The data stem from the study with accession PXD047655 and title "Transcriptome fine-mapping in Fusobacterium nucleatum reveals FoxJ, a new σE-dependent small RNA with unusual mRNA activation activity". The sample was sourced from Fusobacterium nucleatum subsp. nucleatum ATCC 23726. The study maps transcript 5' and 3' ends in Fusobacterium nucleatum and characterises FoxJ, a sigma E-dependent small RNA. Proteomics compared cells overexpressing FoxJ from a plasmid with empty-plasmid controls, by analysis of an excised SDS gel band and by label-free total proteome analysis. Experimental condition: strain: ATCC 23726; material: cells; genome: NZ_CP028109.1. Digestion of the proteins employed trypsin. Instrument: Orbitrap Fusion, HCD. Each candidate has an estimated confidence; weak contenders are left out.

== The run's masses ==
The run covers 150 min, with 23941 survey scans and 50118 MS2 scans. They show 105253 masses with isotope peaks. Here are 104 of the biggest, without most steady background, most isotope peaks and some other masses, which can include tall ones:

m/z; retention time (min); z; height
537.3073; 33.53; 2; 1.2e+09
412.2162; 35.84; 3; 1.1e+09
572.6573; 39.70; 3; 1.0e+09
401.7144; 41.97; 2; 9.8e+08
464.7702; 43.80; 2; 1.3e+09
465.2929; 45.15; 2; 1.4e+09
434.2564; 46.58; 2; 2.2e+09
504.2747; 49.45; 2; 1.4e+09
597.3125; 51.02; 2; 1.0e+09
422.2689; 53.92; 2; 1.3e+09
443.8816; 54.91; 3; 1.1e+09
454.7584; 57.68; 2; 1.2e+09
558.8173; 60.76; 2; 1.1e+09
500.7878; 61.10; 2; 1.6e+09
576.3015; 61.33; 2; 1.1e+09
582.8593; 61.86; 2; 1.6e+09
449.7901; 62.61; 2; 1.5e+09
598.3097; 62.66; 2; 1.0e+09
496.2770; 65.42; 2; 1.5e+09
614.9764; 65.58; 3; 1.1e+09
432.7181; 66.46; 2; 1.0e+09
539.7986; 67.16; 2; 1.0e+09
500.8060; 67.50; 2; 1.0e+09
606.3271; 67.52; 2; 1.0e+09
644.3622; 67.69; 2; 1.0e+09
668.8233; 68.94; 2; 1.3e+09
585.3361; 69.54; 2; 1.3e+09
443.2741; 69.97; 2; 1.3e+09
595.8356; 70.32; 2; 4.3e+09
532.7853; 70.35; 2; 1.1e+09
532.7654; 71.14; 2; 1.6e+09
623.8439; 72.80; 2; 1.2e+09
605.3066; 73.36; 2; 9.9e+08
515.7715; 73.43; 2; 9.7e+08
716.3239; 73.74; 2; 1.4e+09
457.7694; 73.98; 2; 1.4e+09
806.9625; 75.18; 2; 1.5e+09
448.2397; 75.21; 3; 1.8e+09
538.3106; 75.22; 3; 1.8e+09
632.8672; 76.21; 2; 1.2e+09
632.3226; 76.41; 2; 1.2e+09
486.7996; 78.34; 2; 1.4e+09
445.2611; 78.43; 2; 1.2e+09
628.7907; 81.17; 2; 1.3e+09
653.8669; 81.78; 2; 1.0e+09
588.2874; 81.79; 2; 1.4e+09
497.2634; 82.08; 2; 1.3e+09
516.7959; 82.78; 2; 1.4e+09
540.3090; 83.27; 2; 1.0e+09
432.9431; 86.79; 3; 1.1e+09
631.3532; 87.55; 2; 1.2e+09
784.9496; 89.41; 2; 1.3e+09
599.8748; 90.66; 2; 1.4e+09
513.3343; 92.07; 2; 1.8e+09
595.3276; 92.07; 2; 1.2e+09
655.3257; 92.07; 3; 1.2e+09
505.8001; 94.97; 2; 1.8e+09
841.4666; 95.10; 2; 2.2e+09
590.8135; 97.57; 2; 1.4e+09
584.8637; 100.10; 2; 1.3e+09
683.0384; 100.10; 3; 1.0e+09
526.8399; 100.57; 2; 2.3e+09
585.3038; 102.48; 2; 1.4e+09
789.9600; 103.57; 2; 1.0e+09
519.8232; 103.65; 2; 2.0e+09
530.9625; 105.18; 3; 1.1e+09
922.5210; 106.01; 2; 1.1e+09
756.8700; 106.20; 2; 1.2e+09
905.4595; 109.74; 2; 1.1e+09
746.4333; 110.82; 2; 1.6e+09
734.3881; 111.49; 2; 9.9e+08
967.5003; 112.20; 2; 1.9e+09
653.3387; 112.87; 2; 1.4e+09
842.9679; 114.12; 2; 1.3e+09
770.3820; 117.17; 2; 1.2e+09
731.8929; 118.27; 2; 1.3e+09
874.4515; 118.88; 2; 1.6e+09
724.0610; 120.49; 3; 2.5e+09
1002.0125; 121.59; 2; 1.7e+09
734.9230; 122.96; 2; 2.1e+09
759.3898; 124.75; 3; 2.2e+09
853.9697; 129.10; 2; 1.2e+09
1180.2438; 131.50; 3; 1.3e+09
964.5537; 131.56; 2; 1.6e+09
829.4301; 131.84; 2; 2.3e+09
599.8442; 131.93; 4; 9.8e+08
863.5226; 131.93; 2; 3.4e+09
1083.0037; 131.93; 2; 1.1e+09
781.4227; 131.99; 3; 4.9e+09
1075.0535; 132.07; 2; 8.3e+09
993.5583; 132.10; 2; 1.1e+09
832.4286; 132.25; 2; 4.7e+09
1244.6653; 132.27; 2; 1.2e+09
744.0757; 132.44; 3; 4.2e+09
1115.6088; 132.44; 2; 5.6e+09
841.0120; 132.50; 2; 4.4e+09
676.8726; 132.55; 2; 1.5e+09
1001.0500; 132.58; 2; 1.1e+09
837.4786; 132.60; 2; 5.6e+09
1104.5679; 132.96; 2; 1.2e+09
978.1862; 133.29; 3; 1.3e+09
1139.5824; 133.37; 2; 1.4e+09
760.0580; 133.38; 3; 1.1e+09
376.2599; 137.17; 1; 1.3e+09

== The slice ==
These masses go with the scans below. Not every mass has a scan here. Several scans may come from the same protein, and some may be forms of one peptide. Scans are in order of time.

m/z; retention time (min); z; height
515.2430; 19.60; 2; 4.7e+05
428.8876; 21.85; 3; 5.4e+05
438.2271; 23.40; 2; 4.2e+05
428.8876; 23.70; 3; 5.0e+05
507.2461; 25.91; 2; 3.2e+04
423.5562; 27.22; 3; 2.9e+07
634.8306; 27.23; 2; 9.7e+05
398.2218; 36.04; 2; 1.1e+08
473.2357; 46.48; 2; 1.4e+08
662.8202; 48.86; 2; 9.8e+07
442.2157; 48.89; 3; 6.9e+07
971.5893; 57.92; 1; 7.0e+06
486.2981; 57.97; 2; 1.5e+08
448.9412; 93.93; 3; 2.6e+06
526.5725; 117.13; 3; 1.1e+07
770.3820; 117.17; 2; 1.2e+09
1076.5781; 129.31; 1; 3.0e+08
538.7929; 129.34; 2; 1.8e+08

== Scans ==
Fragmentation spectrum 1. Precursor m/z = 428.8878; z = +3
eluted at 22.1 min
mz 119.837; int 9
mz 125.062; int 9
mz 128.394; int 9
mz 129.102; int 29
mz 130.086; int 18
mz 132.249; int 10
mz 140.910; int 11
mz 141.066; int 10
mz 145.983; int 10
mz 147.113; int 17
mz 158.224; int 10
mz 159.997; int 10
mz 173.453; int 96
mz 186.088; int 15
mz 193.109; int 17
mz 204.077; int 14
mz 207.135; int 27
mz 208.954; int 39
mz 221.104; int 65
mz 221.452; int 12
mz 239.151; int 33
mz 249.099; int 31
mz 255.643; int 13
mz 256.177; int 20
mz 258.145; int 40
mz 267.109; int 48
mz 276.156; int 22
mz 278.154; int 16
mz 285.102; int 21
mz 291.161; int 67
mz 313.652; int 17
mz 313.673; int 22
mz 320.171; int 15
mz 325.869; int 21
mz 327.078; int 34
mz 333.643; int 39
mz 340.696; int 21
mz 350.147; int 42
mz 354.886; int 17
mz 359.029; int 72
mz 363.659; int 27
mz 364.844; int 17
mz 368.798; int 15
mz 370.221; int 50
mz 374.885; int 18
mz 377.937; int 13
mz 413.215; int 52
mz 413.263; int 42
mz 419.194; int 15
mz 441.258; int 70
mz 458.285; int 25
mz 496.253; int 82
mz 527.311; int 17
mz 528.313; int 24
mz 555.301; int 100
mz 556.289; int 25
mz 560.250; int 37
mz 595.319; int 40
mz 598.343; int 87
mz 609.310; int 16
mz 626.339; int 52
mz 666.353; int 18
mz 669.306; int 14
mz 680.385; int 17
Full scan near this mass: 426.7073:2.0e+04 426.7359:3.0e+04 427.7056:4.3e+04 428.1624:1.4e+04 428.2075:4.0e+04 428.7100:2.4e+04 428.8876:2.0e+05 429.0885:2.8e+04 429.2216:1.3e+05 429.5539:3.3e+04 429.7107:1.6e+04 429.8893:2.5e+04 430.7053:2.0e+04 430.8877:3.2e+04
Peak assignments:
147.113: y1 +K
276.156: y2 +E
413.215: y3 +H
560.250: y4 +M[+15.9949]
256.177: b2 +VR
370.221: b3 +N
441.258: b4 +A
555.301: b5 +N
278.154: b5++
626.339: b6 +A
313.673: b6++
129.102: y1-H2O
130.086: y1-NH3
258.145: y2-H2O
595.319: y5-CH4SO
239.151: b2-NH3
609.310: b6-NH3
496.253: b9-H2O++
413.263: a4
598.343: a6
Best hit: VRNANAVM[+15.9949]HEK (almost certain)
Source protein: Small ribosomal subunit protein uS8 (rpsH, Q8RIH0)

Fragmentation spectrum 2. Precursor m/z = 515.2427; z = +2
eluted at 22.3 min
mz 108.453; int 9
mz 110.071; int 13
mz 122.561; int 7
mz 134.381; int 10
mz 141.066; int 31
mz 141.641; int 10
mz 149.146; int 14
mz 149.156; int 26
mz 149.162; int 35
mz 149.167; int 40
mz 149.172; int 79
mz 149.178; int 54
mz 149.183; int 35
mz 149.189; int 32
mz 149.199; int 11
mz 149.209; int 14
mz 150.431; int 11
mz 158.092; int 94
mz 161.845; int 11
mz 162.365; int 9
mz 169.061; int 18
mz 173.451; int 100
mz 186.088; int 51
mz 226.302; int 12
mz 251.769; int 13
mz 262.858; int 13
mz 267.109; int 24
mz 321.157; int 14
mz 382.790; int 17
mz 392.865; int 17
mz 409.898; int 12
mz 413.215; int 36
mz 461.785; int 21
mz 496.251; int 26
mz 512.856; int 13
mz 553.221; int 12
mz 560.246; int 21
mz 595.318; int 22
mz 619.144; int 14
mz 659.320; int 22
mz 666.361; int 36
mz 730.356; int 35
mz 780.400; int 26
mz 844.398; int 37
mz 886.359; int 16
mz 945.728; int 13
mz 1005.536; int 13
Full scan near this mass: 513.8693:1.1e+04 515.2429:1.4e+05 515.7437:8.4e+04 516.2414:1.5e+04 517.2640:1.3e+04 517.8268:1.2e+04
Relative to scan 1, the neutral mass is about 255.17 Da lighter. Recurring here: scan 1's y3 and y4. Moved by the same mass: scan 1's b4 to 186.088 (b2 here).
Peak assignments:
413.215: y3 +HEK
560.246: y4 +M[+15.9949]
659.320: y5 +V
730.356: y6 +A
844.398: y7 +N
186.088: b2 +NA
496.251: y4-CH4SO
595.318: y5-CH4SO
321.157: y5-H2O++
666.361: y6-CH4SO
780.400: y7-CH4SO
169.061: b2-NH3
158.092: a2
110.071: Imm-H
Best hit: NANAVM[+15.9949]HEK (almost certain)
Source protein: Small ribosomal subunit protein uS8 (rpsH, Q8RIH0)

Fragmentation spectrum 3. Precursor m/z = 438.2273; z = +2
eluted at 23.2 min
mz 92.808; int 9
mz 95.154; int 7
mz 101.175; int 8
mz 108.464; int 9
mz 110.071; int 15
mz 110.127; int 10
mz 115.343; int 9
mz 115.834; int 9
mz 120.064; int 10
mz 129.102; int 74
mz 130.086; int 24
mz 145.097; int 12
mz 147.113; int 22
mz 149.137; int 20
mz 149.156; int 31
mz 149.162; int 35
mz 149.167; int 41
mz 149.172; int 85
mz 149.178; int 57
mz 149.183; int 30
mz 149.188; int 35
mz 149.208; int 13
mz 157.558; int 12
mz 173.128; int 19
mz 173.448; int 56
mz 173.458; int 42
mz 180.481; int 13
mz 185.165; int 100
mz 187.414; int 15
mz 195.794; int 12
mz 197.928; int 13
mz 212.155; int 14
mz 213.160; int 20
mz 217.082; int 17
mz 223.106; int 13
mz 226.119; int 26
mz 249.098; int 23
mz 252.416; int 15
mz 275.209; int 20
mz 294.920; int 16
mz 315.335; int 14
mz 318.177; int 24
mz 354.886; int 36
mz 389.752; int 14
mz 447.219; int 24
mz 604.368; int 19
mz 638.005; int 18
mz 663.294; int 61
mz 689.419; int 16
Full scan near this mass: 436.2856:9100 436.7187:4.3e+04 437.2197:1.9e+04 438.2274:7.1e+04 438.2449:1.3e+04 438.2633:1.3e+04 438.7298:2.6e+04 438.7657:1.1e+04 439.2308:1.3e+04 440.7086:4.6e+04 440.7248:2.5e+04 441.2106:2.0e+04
Peak assignments:
147.113: y1 +K
318.177: y3 +GN
447.219: y4 +E
663.294: y6 +TD
213.160: b2 +IV
129.102: y1-H2O
130.086: y1-NH3
185.165: a2
Best hit: IVTDEGNK (more likely than not)
Source protein: Small ribosomal subunit protein uS8 (rpsH, Q8RIH0), if the peptide is right

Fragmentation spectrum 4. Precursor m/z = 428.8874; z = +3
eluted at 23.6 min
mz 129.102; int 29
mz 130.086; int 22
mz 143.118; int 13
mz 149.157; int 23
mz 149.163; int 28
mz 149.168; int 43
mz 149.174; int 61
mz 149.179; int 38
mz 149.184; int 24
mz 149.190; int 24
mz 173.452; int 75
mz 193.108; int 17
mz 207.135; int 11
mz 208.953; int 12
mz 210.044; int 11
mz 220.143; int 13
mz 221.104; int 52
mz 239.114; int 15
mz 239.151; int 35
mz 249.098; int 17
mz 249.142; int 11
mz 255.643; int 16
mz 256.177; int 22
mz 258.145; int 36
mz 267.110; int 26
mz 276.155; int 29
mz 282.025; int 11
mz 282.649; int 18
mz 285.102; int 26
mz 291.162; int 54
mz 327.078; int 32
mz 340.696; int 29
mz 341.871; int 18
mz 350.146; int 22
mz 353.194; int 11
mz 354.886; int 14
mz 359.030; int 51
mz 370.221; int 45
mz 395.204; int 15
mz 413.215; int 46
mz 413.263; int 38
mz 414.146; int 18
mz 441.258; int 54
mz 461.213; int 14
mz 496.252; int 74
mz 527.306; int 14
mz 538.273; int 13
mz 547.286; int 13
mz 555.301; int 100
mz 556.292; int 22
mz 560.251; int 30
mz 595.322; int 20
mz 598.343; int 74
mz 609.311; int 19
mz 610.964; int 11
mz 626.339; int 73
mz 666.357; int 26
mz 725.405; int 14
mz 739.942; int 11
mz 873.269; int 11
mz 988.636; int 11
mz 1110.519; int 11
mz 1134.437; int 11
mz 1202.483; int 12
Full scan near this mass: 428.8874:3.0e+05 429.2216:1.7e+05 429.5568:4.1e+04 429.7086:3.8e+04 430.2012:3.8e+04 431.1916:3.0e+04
Same precursor as scan 1, but 2 min later. Shared peaks include that scan's b2, b3, b4, b5, b6, y2, y3 and y4.
Peak assignments:
276.155: y2 +EK
413.215: y3 +H
560.251: y4 +M[+15.9949]
256.177: b2 +VR
370.221: b3 +N
441.258: b4 +A
555.301: b5 +N
626.339: b6 +A
725.405: b7 +V
129.102: y1-H2O
130.086: y1-NH3
258.145: y2-H2O
395.204: y3-H2O
595.322: y5-CH4SO
666.357: y6-CH4SO
239.151: b2-NH3
353.194: b3-NH3
538.273: b5-NH3
609.311: b6-NH3
496.252: b9-H2O++
413.263: a4
527.306: a5
598.343: a6
414.146: internal-M[+15.9949]HE
Best hit: VRNANAVM[+15.9949]HEK (almost certain)
Source protein: Small ribosomal subunit protein uS8 (rpsH, Q8RIH0)

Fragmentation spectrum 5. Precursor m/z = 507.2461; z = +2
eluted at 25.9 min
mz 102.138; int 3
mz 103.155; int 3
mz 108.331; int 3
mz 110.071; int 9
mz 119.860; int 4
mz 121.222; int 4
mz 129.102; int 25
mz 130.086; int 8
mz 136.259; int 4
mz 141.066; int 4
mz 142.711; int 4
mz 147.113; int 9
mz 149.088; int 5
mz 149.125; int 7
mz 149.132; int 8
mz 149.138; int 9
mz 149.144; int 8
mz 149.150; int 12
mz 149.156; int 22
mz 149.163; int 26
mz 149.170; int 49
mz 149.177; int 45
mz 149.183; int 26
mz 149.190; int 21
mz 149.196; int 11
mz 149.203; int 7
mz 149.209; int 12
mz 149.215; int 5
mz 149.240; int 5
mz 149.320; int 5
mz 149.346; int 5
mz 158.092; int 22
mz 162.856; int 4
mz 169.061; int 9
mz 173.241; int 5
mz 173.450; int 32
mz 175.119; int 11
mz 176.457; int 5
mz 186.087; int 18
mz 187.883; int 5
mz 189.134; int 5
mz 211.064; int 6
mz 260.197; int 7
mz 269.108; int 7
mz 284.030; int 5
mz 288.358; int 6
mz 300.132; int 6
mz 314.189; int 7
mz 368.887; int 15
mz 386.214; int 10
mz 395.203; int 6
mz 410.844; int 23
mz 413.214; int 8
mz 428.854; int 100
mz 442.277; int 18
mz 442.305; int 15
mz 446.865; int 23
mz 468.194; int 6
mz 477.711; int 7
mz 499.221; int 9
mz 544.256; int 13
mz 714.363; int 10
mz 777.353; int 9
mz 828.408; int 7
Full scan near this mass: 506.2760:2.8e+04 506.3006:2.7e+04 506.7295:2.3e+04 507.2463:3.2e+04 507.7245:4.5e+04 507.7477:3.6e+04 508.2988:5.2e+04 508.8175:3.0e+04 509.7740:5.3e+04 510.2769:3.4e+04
Relative to scan 2, this peptide measures about 15.99 Da lighter. The peaks in common include scan 2's b2 and y3. Shifted by that mass: scan 2's y4 to 544.256, y6 to 714.363, y7 to 828.408.
Peak assignments:
147.113: y1 +K
413.214: y3 +HE
544.256: y4 +M
714.363: y6 +AV
828.408: y7 +N
186.087: b2 +NA
300.132: b3 +N
129.102: y1-H2O
130.086: y1-NH3
395.203: y3-H2O
169.061: b2-NH3
158.092: a2
110.071: Imm-H
Best hit: NANAVMHEK (almost certain)
Source protein: Small ribosomal subunit protein uS8 (rpsH, Q8RIH0)

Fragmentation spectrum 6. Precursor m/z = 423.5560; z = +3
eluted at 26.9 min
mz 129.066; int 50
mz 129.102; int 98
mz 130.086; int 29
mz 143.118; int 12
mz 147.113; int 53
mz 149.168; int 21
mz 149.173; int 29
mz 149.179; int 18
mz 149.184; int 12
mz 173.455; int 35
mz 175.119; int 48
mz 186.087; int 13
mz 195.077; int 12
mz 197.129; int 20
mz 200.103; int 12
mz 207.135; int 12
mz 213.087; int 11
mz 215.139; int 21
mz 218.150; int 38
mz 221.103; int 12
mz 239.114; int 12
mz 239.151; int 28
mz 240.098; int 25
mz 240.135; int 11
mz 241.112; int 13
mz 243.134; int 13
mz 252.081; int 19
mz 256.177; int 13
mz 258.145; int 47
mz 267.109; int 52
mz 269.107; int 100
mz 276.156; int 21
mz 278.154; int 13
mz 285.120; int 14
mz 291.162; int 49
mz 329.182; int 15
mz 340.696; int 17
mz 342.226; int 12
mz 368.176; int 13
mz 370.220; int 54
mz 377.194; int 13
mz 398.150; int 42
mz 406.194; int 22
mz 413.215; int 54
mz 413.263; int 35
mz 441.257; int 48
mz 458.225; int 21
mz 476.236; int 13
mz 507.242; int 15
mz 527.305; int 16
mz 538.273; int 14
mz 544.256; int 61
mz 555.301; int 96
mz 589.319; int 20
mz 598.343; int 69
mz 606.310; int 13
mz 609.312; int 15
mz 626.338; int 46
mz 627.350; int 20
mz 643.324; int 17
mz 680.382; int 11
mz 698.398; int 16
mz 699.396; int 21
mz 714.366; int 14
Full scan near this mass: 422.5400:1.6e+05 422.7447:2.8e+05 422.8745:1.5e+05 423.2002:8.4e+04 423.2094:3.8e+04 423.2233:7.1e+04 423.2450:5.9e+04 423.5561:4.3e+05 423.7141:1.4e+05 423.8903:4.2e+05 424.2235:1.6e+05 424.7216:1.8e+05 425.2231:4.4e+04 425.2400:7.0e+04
Relative to scan 4, the neutral mass is about 15.99 Da lighter. Recurring here: that scan's b2, b3, b4, b5, b6, y2 and y3. Shifted by that mass: scan 4's y4 to 544.256.
Peak assignments:
147.113: y1 +K
276.156: y2 +E
413.215: y3 +H
544.256: y4 +M
643.324: y5 +V
714.366: y6 +A
507.242: y9++ +NAN
256.177: b2 +VR
370.220: b3 +N
441.257: b4 +A
555.301: b5 +N
278.154: b5++
626.338: b6 +A
129.102: y1-H2O
130.086: y1-NH3
258.145: y2-H2O
406.194: y7-NH3++
239.151: b2-NH3
538.273: b5-NH3
609.312: b6-NH3
342.226: a3
413.263: a4
527.305: a5
598.343: a6
368.176: internal-VMH
398.150: internal-MHE
Best hit: VRNANAVMHEK (almost certain)
Source protein: Small ribosomal subunit protein uS8 (rpsH, Q8RIH0)

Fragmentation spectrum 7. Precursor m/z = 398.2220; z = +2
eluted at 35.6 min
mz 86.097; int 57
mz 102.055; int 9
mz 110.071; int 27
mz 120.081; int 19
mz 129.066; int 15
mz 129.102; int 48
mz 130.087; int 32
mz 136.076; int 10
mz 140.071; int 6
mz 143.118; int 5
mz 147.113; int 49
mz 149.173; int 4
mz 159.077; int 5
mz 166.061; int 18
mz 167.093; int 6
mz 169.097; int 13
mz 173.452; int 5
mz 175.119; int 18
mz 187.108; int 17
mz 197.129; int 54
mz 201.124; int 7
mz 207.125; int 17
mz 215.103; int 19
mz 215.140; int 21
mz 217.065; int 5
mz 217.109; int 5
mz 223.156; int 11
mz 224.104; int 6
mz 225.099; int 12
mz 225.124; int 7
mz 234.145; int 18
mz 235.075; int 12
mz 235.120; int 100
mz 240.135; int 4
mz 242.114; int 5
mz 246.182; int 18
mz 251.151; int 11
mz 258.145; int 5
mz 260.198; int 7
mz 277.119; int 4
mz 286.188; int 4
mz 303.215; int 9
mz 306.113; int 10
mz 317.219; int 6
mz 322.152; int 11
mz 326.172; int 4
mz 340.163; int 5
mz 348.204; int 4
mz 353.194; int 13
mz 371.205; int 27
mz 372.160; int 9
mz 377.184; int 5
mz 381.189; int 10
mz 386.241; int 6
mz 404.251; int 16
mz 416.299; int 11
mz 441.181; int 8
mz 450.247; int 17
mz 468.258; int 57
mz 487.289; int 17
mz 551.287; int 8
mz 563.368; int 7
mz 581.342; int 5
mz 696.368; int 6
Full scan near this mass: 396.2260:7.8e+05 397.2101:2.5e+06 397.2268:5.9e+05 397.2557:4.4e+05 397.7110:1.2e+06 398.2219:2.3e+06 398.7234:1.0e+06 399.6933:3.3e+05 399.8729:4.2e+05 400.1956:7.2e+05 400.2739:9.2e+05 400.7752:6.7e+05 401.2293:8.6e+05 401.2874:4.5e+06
Peak assignments:
147.113: y1 +K
234.145: y2 +S
371.205: y3 +H
468.258: y4 +P
581.342: y5 +I
696.368: y6 +D
215.103: b2 +VD
129.102: y1-H2O
130.087: y1-NH3
353.194: y3-H2O
450.247: y4-H2O
187.108: a2
322.152: internal-PHS
326.172: internal-DIP
348.204: internal-IPH
86.097: Imm-L/I
110.071: Imm-H
Best hit: VDIPHSK (almost certain)
Source protein: Small ribosomal subunit protein uS8 (rpsH, Q8RIH0)

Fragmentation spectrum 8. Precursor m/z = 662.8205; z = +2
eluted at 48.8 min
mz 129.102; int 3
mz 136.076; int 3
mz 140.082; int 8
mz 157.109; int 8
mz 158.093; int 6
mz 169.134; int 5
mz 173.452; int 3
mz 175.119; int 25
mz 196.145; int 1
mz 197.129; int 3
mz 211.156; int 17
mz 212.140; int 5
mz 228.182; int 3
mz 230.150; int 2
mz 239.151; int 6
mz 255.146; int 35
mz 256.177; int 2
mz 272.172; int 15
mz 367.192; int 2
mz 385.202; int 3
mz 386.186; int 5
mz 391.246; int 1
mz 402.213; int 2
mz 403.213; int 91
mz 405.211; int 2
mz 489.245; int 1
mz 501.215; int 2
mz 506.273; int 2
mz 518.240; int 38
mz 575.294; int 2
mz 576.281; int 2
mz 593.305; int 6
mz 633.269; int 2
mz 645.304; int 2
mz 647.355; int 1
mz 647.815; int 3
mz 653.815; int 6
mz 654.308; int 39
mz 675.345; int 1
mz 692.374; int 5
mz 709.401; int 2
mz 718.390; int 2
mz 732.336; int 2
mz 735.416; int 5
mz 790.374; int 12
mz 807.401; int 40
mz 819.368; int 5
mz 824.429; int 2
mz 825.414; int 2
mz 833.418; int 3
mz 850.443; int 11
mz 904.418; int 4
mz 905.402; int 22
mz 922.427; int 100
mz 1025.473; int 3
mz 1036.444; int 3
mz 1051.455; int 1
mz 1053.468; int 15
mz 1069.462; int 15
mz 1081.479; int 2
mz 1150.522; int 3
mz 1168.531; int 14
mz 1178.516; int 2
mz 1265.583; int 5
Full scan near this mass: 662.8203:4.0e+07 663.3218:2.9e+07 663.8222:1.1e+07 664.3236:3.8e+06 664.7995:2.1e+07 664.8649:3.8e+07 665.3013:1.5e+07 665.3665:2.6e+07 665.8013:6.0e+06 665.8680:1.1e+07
Peak assignments:
175.119: y1 +R
272.172: y2 +P
403.213: y3 +M
518.240: y4 +D
633.269: y5 +D
732.336: y6 +V
819.368: y7 +S
1069.462: y9 +YS
1168.531: y10 +V
256.177: b2 +RV
506.273: b4 +YS
593.305: b5 +S
692.374: b6 +V
807.401: b7 +D
922.427: b8 +D
1053.468: b9 +M
1150.522: b10 +P
157.109: y1-H2O
158.093: y1-NH3
255.146: y2-NH3
385.202: y3-H2O
386.186: y3-NH3
501.215: y4-NH3
1051.455: y9-H2O
239.151: b2-NH3
402.213: b3-NH3
489.245: b4-NH3
575.294: b5-H2O
576.281: b5-NH3
675.345: b6-NH3
790.374: b7-NH3
904.418: b8-H2O
905.402: b8-NH3
1036.444: b9-NH3
228.182: a2
391.246: a3
1025.473: a9
653.815: precursor-H2O++
654.308: precursor-NH3++
136.076: Imm-Y
Best hit: RVYSSVDDMPR (almost certain)
Source protein: Small ribosomal subunit protein uS8 (rpsH, Q8RIH0)

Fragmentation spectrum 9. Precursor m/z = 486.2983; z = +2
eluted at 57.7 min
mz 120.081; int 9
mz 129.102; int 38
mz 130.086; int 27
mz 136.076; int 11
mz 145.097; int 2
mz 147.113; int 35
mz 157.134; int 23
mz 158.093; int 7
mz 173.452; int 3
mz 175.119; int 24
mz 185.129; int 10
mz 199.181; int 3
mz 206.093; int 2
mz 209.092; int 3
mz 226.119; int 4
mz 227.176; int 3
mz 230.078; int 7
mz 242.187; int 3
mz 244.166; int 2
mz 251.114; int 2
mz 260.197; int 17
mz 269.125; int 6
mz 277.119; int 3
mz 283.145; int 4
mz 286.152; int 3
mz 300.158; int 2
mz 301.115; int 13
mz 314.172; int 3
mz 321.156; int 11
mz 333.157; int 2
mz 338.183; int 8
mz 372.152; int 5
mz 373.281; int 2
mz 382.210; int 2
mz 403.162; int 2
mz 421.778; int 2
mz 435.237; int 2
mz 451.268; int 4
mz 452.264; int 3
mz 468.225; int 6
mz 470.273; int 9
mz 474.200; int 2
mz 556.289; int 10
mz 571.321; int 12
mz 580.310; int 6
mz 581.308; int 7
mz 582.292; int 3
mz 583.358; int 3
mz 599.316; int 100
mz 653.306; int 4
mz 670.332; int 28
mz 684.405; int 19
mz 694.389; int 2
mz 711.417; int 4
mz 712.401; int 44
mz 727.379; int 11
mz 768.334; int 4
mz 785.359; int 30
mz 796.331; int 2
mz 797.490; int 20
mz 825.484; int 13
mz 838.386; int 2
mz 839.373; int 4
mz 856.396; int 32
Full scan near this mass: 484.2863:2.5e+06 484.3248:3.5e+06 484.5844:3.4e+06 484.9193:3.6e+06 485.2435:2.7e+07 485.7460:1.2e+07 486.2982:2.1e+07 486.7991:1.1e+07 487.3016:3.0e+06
Peak assignments:
147.113: y1 +K
260.197: y2 +L
373.281: y3 +I
421.778: y7++
286.152: b2 +ER
470.273: b4 +IA
599.316: b5 +E
300.158: b5++
712.401: b6 +I
825.484: b7 +L
129.102: y1-H2O
130.086: y1-NH3
242.187: y2-H2O
269.125: b2-NH3
382.210: b3-NH3
452.264: b4-H2O
581.308: b5-H2O
582.292: b5-NH3
694.389: b6-H2O
571.321: a5
684.405: a6
797.490: a7
199.181: internal-IL-CO
227.176: internal-IL
314.172: internal-IAE
Best hit: ERIAEILK (almost certain)
Source protein: Small ribosomal subunit protein uS8 (rpsH, Q8RIH0)
Likely interfering peptide: IADNAFYR [z=2] - y1 175.119, b2 185.129, y2 338.183, y4 556.289, y5 670.332, y6 785.359, y7 856.396

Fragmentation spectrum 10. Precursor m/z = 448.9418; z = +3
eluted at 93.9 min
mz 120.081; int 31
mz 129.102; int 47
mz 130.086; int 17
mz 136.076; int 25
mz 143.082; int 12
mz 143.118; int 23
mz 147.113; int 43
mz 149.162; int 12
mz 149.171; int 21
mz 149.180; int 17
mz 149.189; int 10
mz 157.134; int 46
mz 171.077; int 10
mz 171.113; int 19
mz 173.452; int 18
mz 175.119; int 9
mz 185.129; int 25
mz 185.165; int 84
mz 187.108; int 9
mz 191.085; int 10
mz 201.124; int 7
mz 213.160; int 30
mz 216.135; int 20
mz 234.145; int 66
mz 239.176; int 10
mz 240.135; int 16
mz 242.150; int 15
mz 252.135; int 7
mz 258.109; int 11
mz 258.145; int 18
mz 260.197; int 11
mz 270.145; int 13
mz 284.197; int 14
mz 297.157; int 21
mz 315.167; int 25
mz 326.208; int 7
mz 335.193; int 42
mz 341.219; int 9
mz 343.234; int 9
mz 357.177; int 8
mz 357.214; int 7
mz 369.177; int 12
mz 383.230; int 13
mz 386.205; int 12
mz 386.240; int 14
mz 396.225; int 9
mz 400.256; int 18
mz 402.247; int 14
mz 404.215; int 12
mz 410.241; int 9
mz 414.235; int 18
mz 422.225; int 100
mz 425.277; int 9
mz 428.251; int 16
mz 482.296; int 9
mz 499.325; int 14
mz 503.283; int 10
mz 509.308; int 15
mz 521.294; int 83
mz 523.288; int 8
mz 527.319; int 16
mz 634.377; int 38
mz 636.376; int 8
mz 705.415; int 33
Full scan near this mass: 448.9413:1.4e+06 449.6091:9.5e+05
Peak assignments:
147.113: y1 +K
234.145: y2 +S
335.193: y3 +T
422.225: y4 +S
521.294: y5 +V
634.377: y6 +I
705.415: y7 +A
213.160: b2 +VL
357.214: b4 +SG
527.319: b6 +LG
129.102: y1-H2O
130.086: y1-NH3
216.135: y2-H2O
404.215: y4-H2O
503.283: y5-H2O
509.308: b6-H2O
185.165: a2
499.325: a6
143.118: internal-GL-CO
157.134: internal-IA-CO
171.113: internal-GL
185.129: internal-IA
187.108: internal-VS
201.124: internal-LS
240.135: internal-LSG-H2O
242.150: internal-GIA
258.145: internal-LSG
284.197: internal-LGI
315.167: internal-SGLG
341.219: internal-GLGI
Best hit: VLSGLGIAIVSTSK (almost certain)
Source protein: Small ribosomal subunit protein uS8 (rpsH, Q8RIH0)

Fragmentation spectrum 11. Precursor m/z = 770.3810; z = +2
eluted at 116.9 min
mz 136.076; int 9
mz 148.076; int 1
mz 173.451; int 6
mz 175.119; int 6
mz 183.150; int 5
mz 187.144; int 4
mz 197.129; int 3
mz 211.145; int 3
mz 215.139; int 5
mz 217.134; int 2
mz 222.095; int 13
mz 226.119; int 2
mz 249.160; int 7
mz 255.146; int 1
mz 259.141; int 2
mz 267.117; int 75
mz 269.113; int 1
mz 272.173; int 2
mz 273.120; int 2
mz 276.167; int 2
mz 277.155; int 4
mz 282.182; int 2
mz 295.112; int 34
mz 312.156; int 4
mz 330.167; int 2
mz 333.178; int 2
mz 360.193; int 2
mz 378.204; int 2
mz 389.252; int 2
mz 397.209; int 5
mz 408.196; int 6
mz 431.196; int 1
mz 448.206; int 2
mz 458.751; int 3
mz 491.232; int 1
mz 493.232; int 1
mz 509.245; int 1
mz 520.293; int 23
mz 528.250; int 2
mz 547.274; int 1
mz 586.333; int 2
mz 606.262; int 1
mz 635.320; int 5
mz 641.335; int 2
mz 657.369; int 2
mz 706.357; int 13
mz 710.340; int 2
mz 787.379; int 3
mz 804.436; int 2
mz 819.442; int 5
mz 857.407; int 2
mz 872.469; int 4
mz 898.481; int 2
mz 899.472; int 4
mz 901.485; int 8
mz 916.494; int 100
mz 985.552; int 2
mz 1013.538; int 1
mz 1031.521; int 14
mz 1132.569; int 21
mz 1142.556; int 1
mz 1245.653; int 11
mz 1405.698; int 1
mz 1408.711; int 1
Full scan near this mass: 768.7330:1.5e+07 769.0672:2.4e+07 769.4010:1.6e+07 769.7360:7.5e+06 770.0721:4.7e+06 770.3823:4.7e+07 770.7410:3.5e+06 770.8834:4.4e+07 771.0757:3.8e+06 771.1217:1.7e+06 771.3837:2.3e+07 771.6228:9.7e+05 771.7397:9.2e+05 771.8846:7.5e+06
Peak assignments:
175.119: y1 +R
276.167: y2 +T
389.252: y3 +L
520.293: y4 +M
635.320: y5 +D
706.357: y6 +A
819.442: y7 +I
916.494: y8 +P
458.751: y8++
1031.521: y9 +D
1132.569: y10 +T
1245.653: y11 +L
1408.711: y12 +Y
295.112: b2 +MY
408.196: b3 +L
509.245: b4 +T
259.141: y2-NH3
898.481: y8-H2O
899.472: y8-NH3
491.232: b4-H2O
606.262: b5-H2O
267.117: a2
183.150: internal-PI-CO
187.144: internal-LT-CO
197.129: internal-LT-H2O
211.145: internal-PI
215.139: internal-LT
249.160: internal-YL-CO
277.155: internal-YL
282.182: internal-PIA
312.156: internal-LTD-H2O
330.167: internal-LTD
360.193: internal-YLT-H2O
378.204: internal-YLT
397.209: internal-DPIA
431.196: internal-IADM
493.232: internal-YLTD
528.250: internal-PIADM
641.335: internal-PIADML
136.076: Imm-Y
Best hit: MYLTDPIADMLTR (almost certain)
Source protein: Small ribosomal subunit protein uS8 (rpsH, Q8RIH0)

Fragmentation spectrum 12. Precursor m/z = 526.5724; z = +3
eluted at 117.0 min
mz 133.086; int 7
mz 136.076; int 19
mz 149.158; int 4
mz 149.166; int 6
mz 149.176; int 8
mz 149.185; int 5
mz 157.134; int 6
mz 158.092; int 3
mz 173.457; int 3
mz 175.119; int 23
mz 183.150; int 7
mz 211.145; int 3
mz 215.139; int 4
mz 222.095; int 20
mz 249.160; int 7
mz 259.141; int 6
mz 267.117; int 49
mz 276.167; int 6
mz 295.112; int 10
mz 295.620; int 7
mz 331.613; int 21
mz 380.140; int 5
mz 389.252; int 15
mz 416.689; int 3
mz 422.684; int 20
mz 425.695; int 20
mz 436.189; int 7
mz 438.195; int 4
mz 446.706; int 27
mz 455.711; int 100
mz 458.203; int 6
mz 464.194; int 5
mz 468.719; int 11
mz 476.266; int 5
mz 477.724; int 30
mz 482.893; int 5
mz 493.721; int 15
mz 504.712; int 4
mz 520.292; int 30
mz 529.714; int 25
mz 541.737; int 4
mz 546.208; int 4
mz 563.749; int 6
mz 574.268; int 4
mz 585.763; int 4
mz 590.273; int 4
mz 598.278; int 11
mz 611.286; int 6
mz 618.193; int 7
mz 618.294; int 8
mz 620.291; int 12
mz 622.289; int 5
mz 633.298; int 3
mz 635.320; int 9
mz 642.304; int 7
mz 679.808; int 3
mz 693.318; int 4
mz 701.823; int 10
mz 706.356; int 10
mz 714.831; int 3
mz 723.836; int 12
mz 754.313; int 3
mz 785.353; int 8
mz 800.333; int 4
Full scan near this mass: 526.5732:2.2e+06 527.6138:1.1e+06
Relative to scan 11, the neutral mass is about 37.95 Da heavier. Shared peaks include scan 11's b2, y1, y2, y3, y4, y5 and y6.
Peak assignments:
175.119: y1 +R
276.167: y2 +T
389.252: y3 +L
520.292: y4 +M
635.320: y5 +D
706.356: y6 +A
585.763: y10++
642.304: y11++ +L
723.836: y12++ +Y
482.893: y12+++
295.112: b2 +MY
158.092: y1-NH3
259.141: y2-NH3
618.294: y5-NH3
633.298: y11-H2O++
714.831: y12-H2O++
267.117: a2
136.076: Imm-Y
Best hit: MYLTDPIADMLTR with a calcium ion in place of two protons (+37.947 Da) (unlocalised) (highly likely)
Source protein: Small ribosomal subunit protein uS8 (rpsH, Q8RIH0)

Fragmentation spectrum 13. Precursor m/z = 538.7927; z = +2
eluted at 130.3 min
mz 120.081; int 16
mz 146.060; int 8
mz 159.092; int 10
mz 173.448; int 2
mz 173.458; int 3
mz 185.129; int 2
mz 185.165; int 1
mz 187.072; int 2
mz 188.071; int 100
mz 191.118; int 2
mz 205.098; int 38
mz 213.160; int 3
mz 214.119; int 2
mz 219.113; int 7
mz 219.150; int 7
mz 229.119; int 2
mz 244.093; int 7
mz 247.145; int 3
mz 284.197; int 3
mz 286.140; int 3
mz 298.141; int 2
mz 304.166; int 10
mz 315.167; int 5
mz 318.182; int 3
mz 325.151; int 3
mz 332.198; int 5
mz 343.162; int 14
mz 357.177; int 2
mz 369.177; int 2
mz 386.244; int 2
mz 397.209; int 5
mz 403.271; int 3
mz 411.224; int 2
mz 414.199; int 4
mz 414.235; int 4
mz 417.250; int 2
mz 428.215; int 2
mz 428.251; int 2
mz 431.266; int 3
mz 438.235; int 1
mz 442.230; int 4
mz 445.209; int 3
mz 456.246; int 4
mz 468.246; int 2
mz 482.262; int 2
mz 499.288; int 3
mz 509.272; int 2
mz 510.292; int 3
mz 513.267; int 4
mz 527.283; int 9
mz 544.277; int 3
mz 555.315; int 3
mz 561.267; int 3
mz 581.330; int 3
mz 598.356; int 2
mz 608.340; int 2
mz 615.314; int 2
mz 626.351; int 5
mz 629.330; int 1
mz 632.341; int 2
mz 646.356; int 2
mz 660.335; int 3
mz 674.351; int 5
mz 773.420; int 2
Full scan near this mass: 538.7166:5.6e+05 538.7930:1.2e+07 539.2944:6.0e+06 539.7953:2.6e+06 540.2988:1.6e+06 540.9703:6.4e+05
Peak assignments:
205.098: y1 +W
304.166: y2 +V
214.119: b3 +VGG
343.162: b4 +E
442.230: b5 +V
555.315: b6 +L
626.351: b7 +A
773.420: b8 +F
325.151: b4-H2O
608.340: b7-H2O
315.167: a4
414.235: a5
598.356: a7
244.093: internal-GGE
284.197: internal-VLA
286.140: internal-GEV
318.182: internal-AFV
332.198: internal-LAF
431.266: internal-VLAF
120.081: Imm-F
159.092: Imm-W
Best hit: VGGEVLAFVW (almost certain)
Source protein: Small ribosomal subunit protein uS8 (rpsH, Q8RIH0)

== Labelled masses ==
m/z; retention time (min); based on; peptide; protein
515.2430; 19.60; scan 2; NANAVM[+15.9949]HEK; rpsH
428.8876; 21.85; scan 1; VRNANAVM[+15.9949]HEK; rpsH
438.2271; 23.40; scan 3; IVTDEGNK (uncertain); rpsH, if the peptide is right
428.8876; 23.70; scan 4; VRNANAVM[+15.9949]HEK; rpsH
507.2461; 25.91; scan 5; NANAVMHEK; rpsH
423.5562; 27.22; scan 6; VRNANAVMHEK; rpsH
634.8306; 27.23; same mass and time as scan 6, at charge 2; VRNANAVMHEK; rpsH
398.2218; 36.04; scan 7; VDIPHSK; rpsH
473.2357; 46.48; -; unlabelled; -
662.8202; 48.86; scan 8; RVYSSVDDMPR; rpsH
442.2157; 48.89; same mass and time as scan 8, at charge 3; RVYSSVDDMPR; rpsH
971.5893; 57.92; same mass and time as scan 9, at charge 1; ERIAEILK; rpsH
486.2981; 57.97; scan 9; ERIAEILK; rpsH
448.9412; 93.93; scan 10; VLSGLGIAIVSTSK; rpsH
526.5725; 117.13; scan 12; MYLTDPIADMLTR with a calcium ion in place of two protons (+37.947 Da) (unlocalised); rpsH
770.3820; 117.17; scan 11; MYLTDPIADMLTR; rpsH
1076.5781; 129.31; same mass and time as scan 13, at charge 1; VGGEVLAFVW; rpsH
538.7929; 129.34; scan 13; VGGEVLAFVW; rpsH

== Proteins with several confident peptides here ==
- Scans 1, 2, 4, 5, 6, 7, 8, 9, 10, 11, 12 and 13: 8 peptides of Small ribosomal subunit protein uS8 (rpsH, Q8RIH0). These scans cover residues 1-31, 34-41, 86-110 and 123-132 of its 132 residues. Scan 3 may belong here too.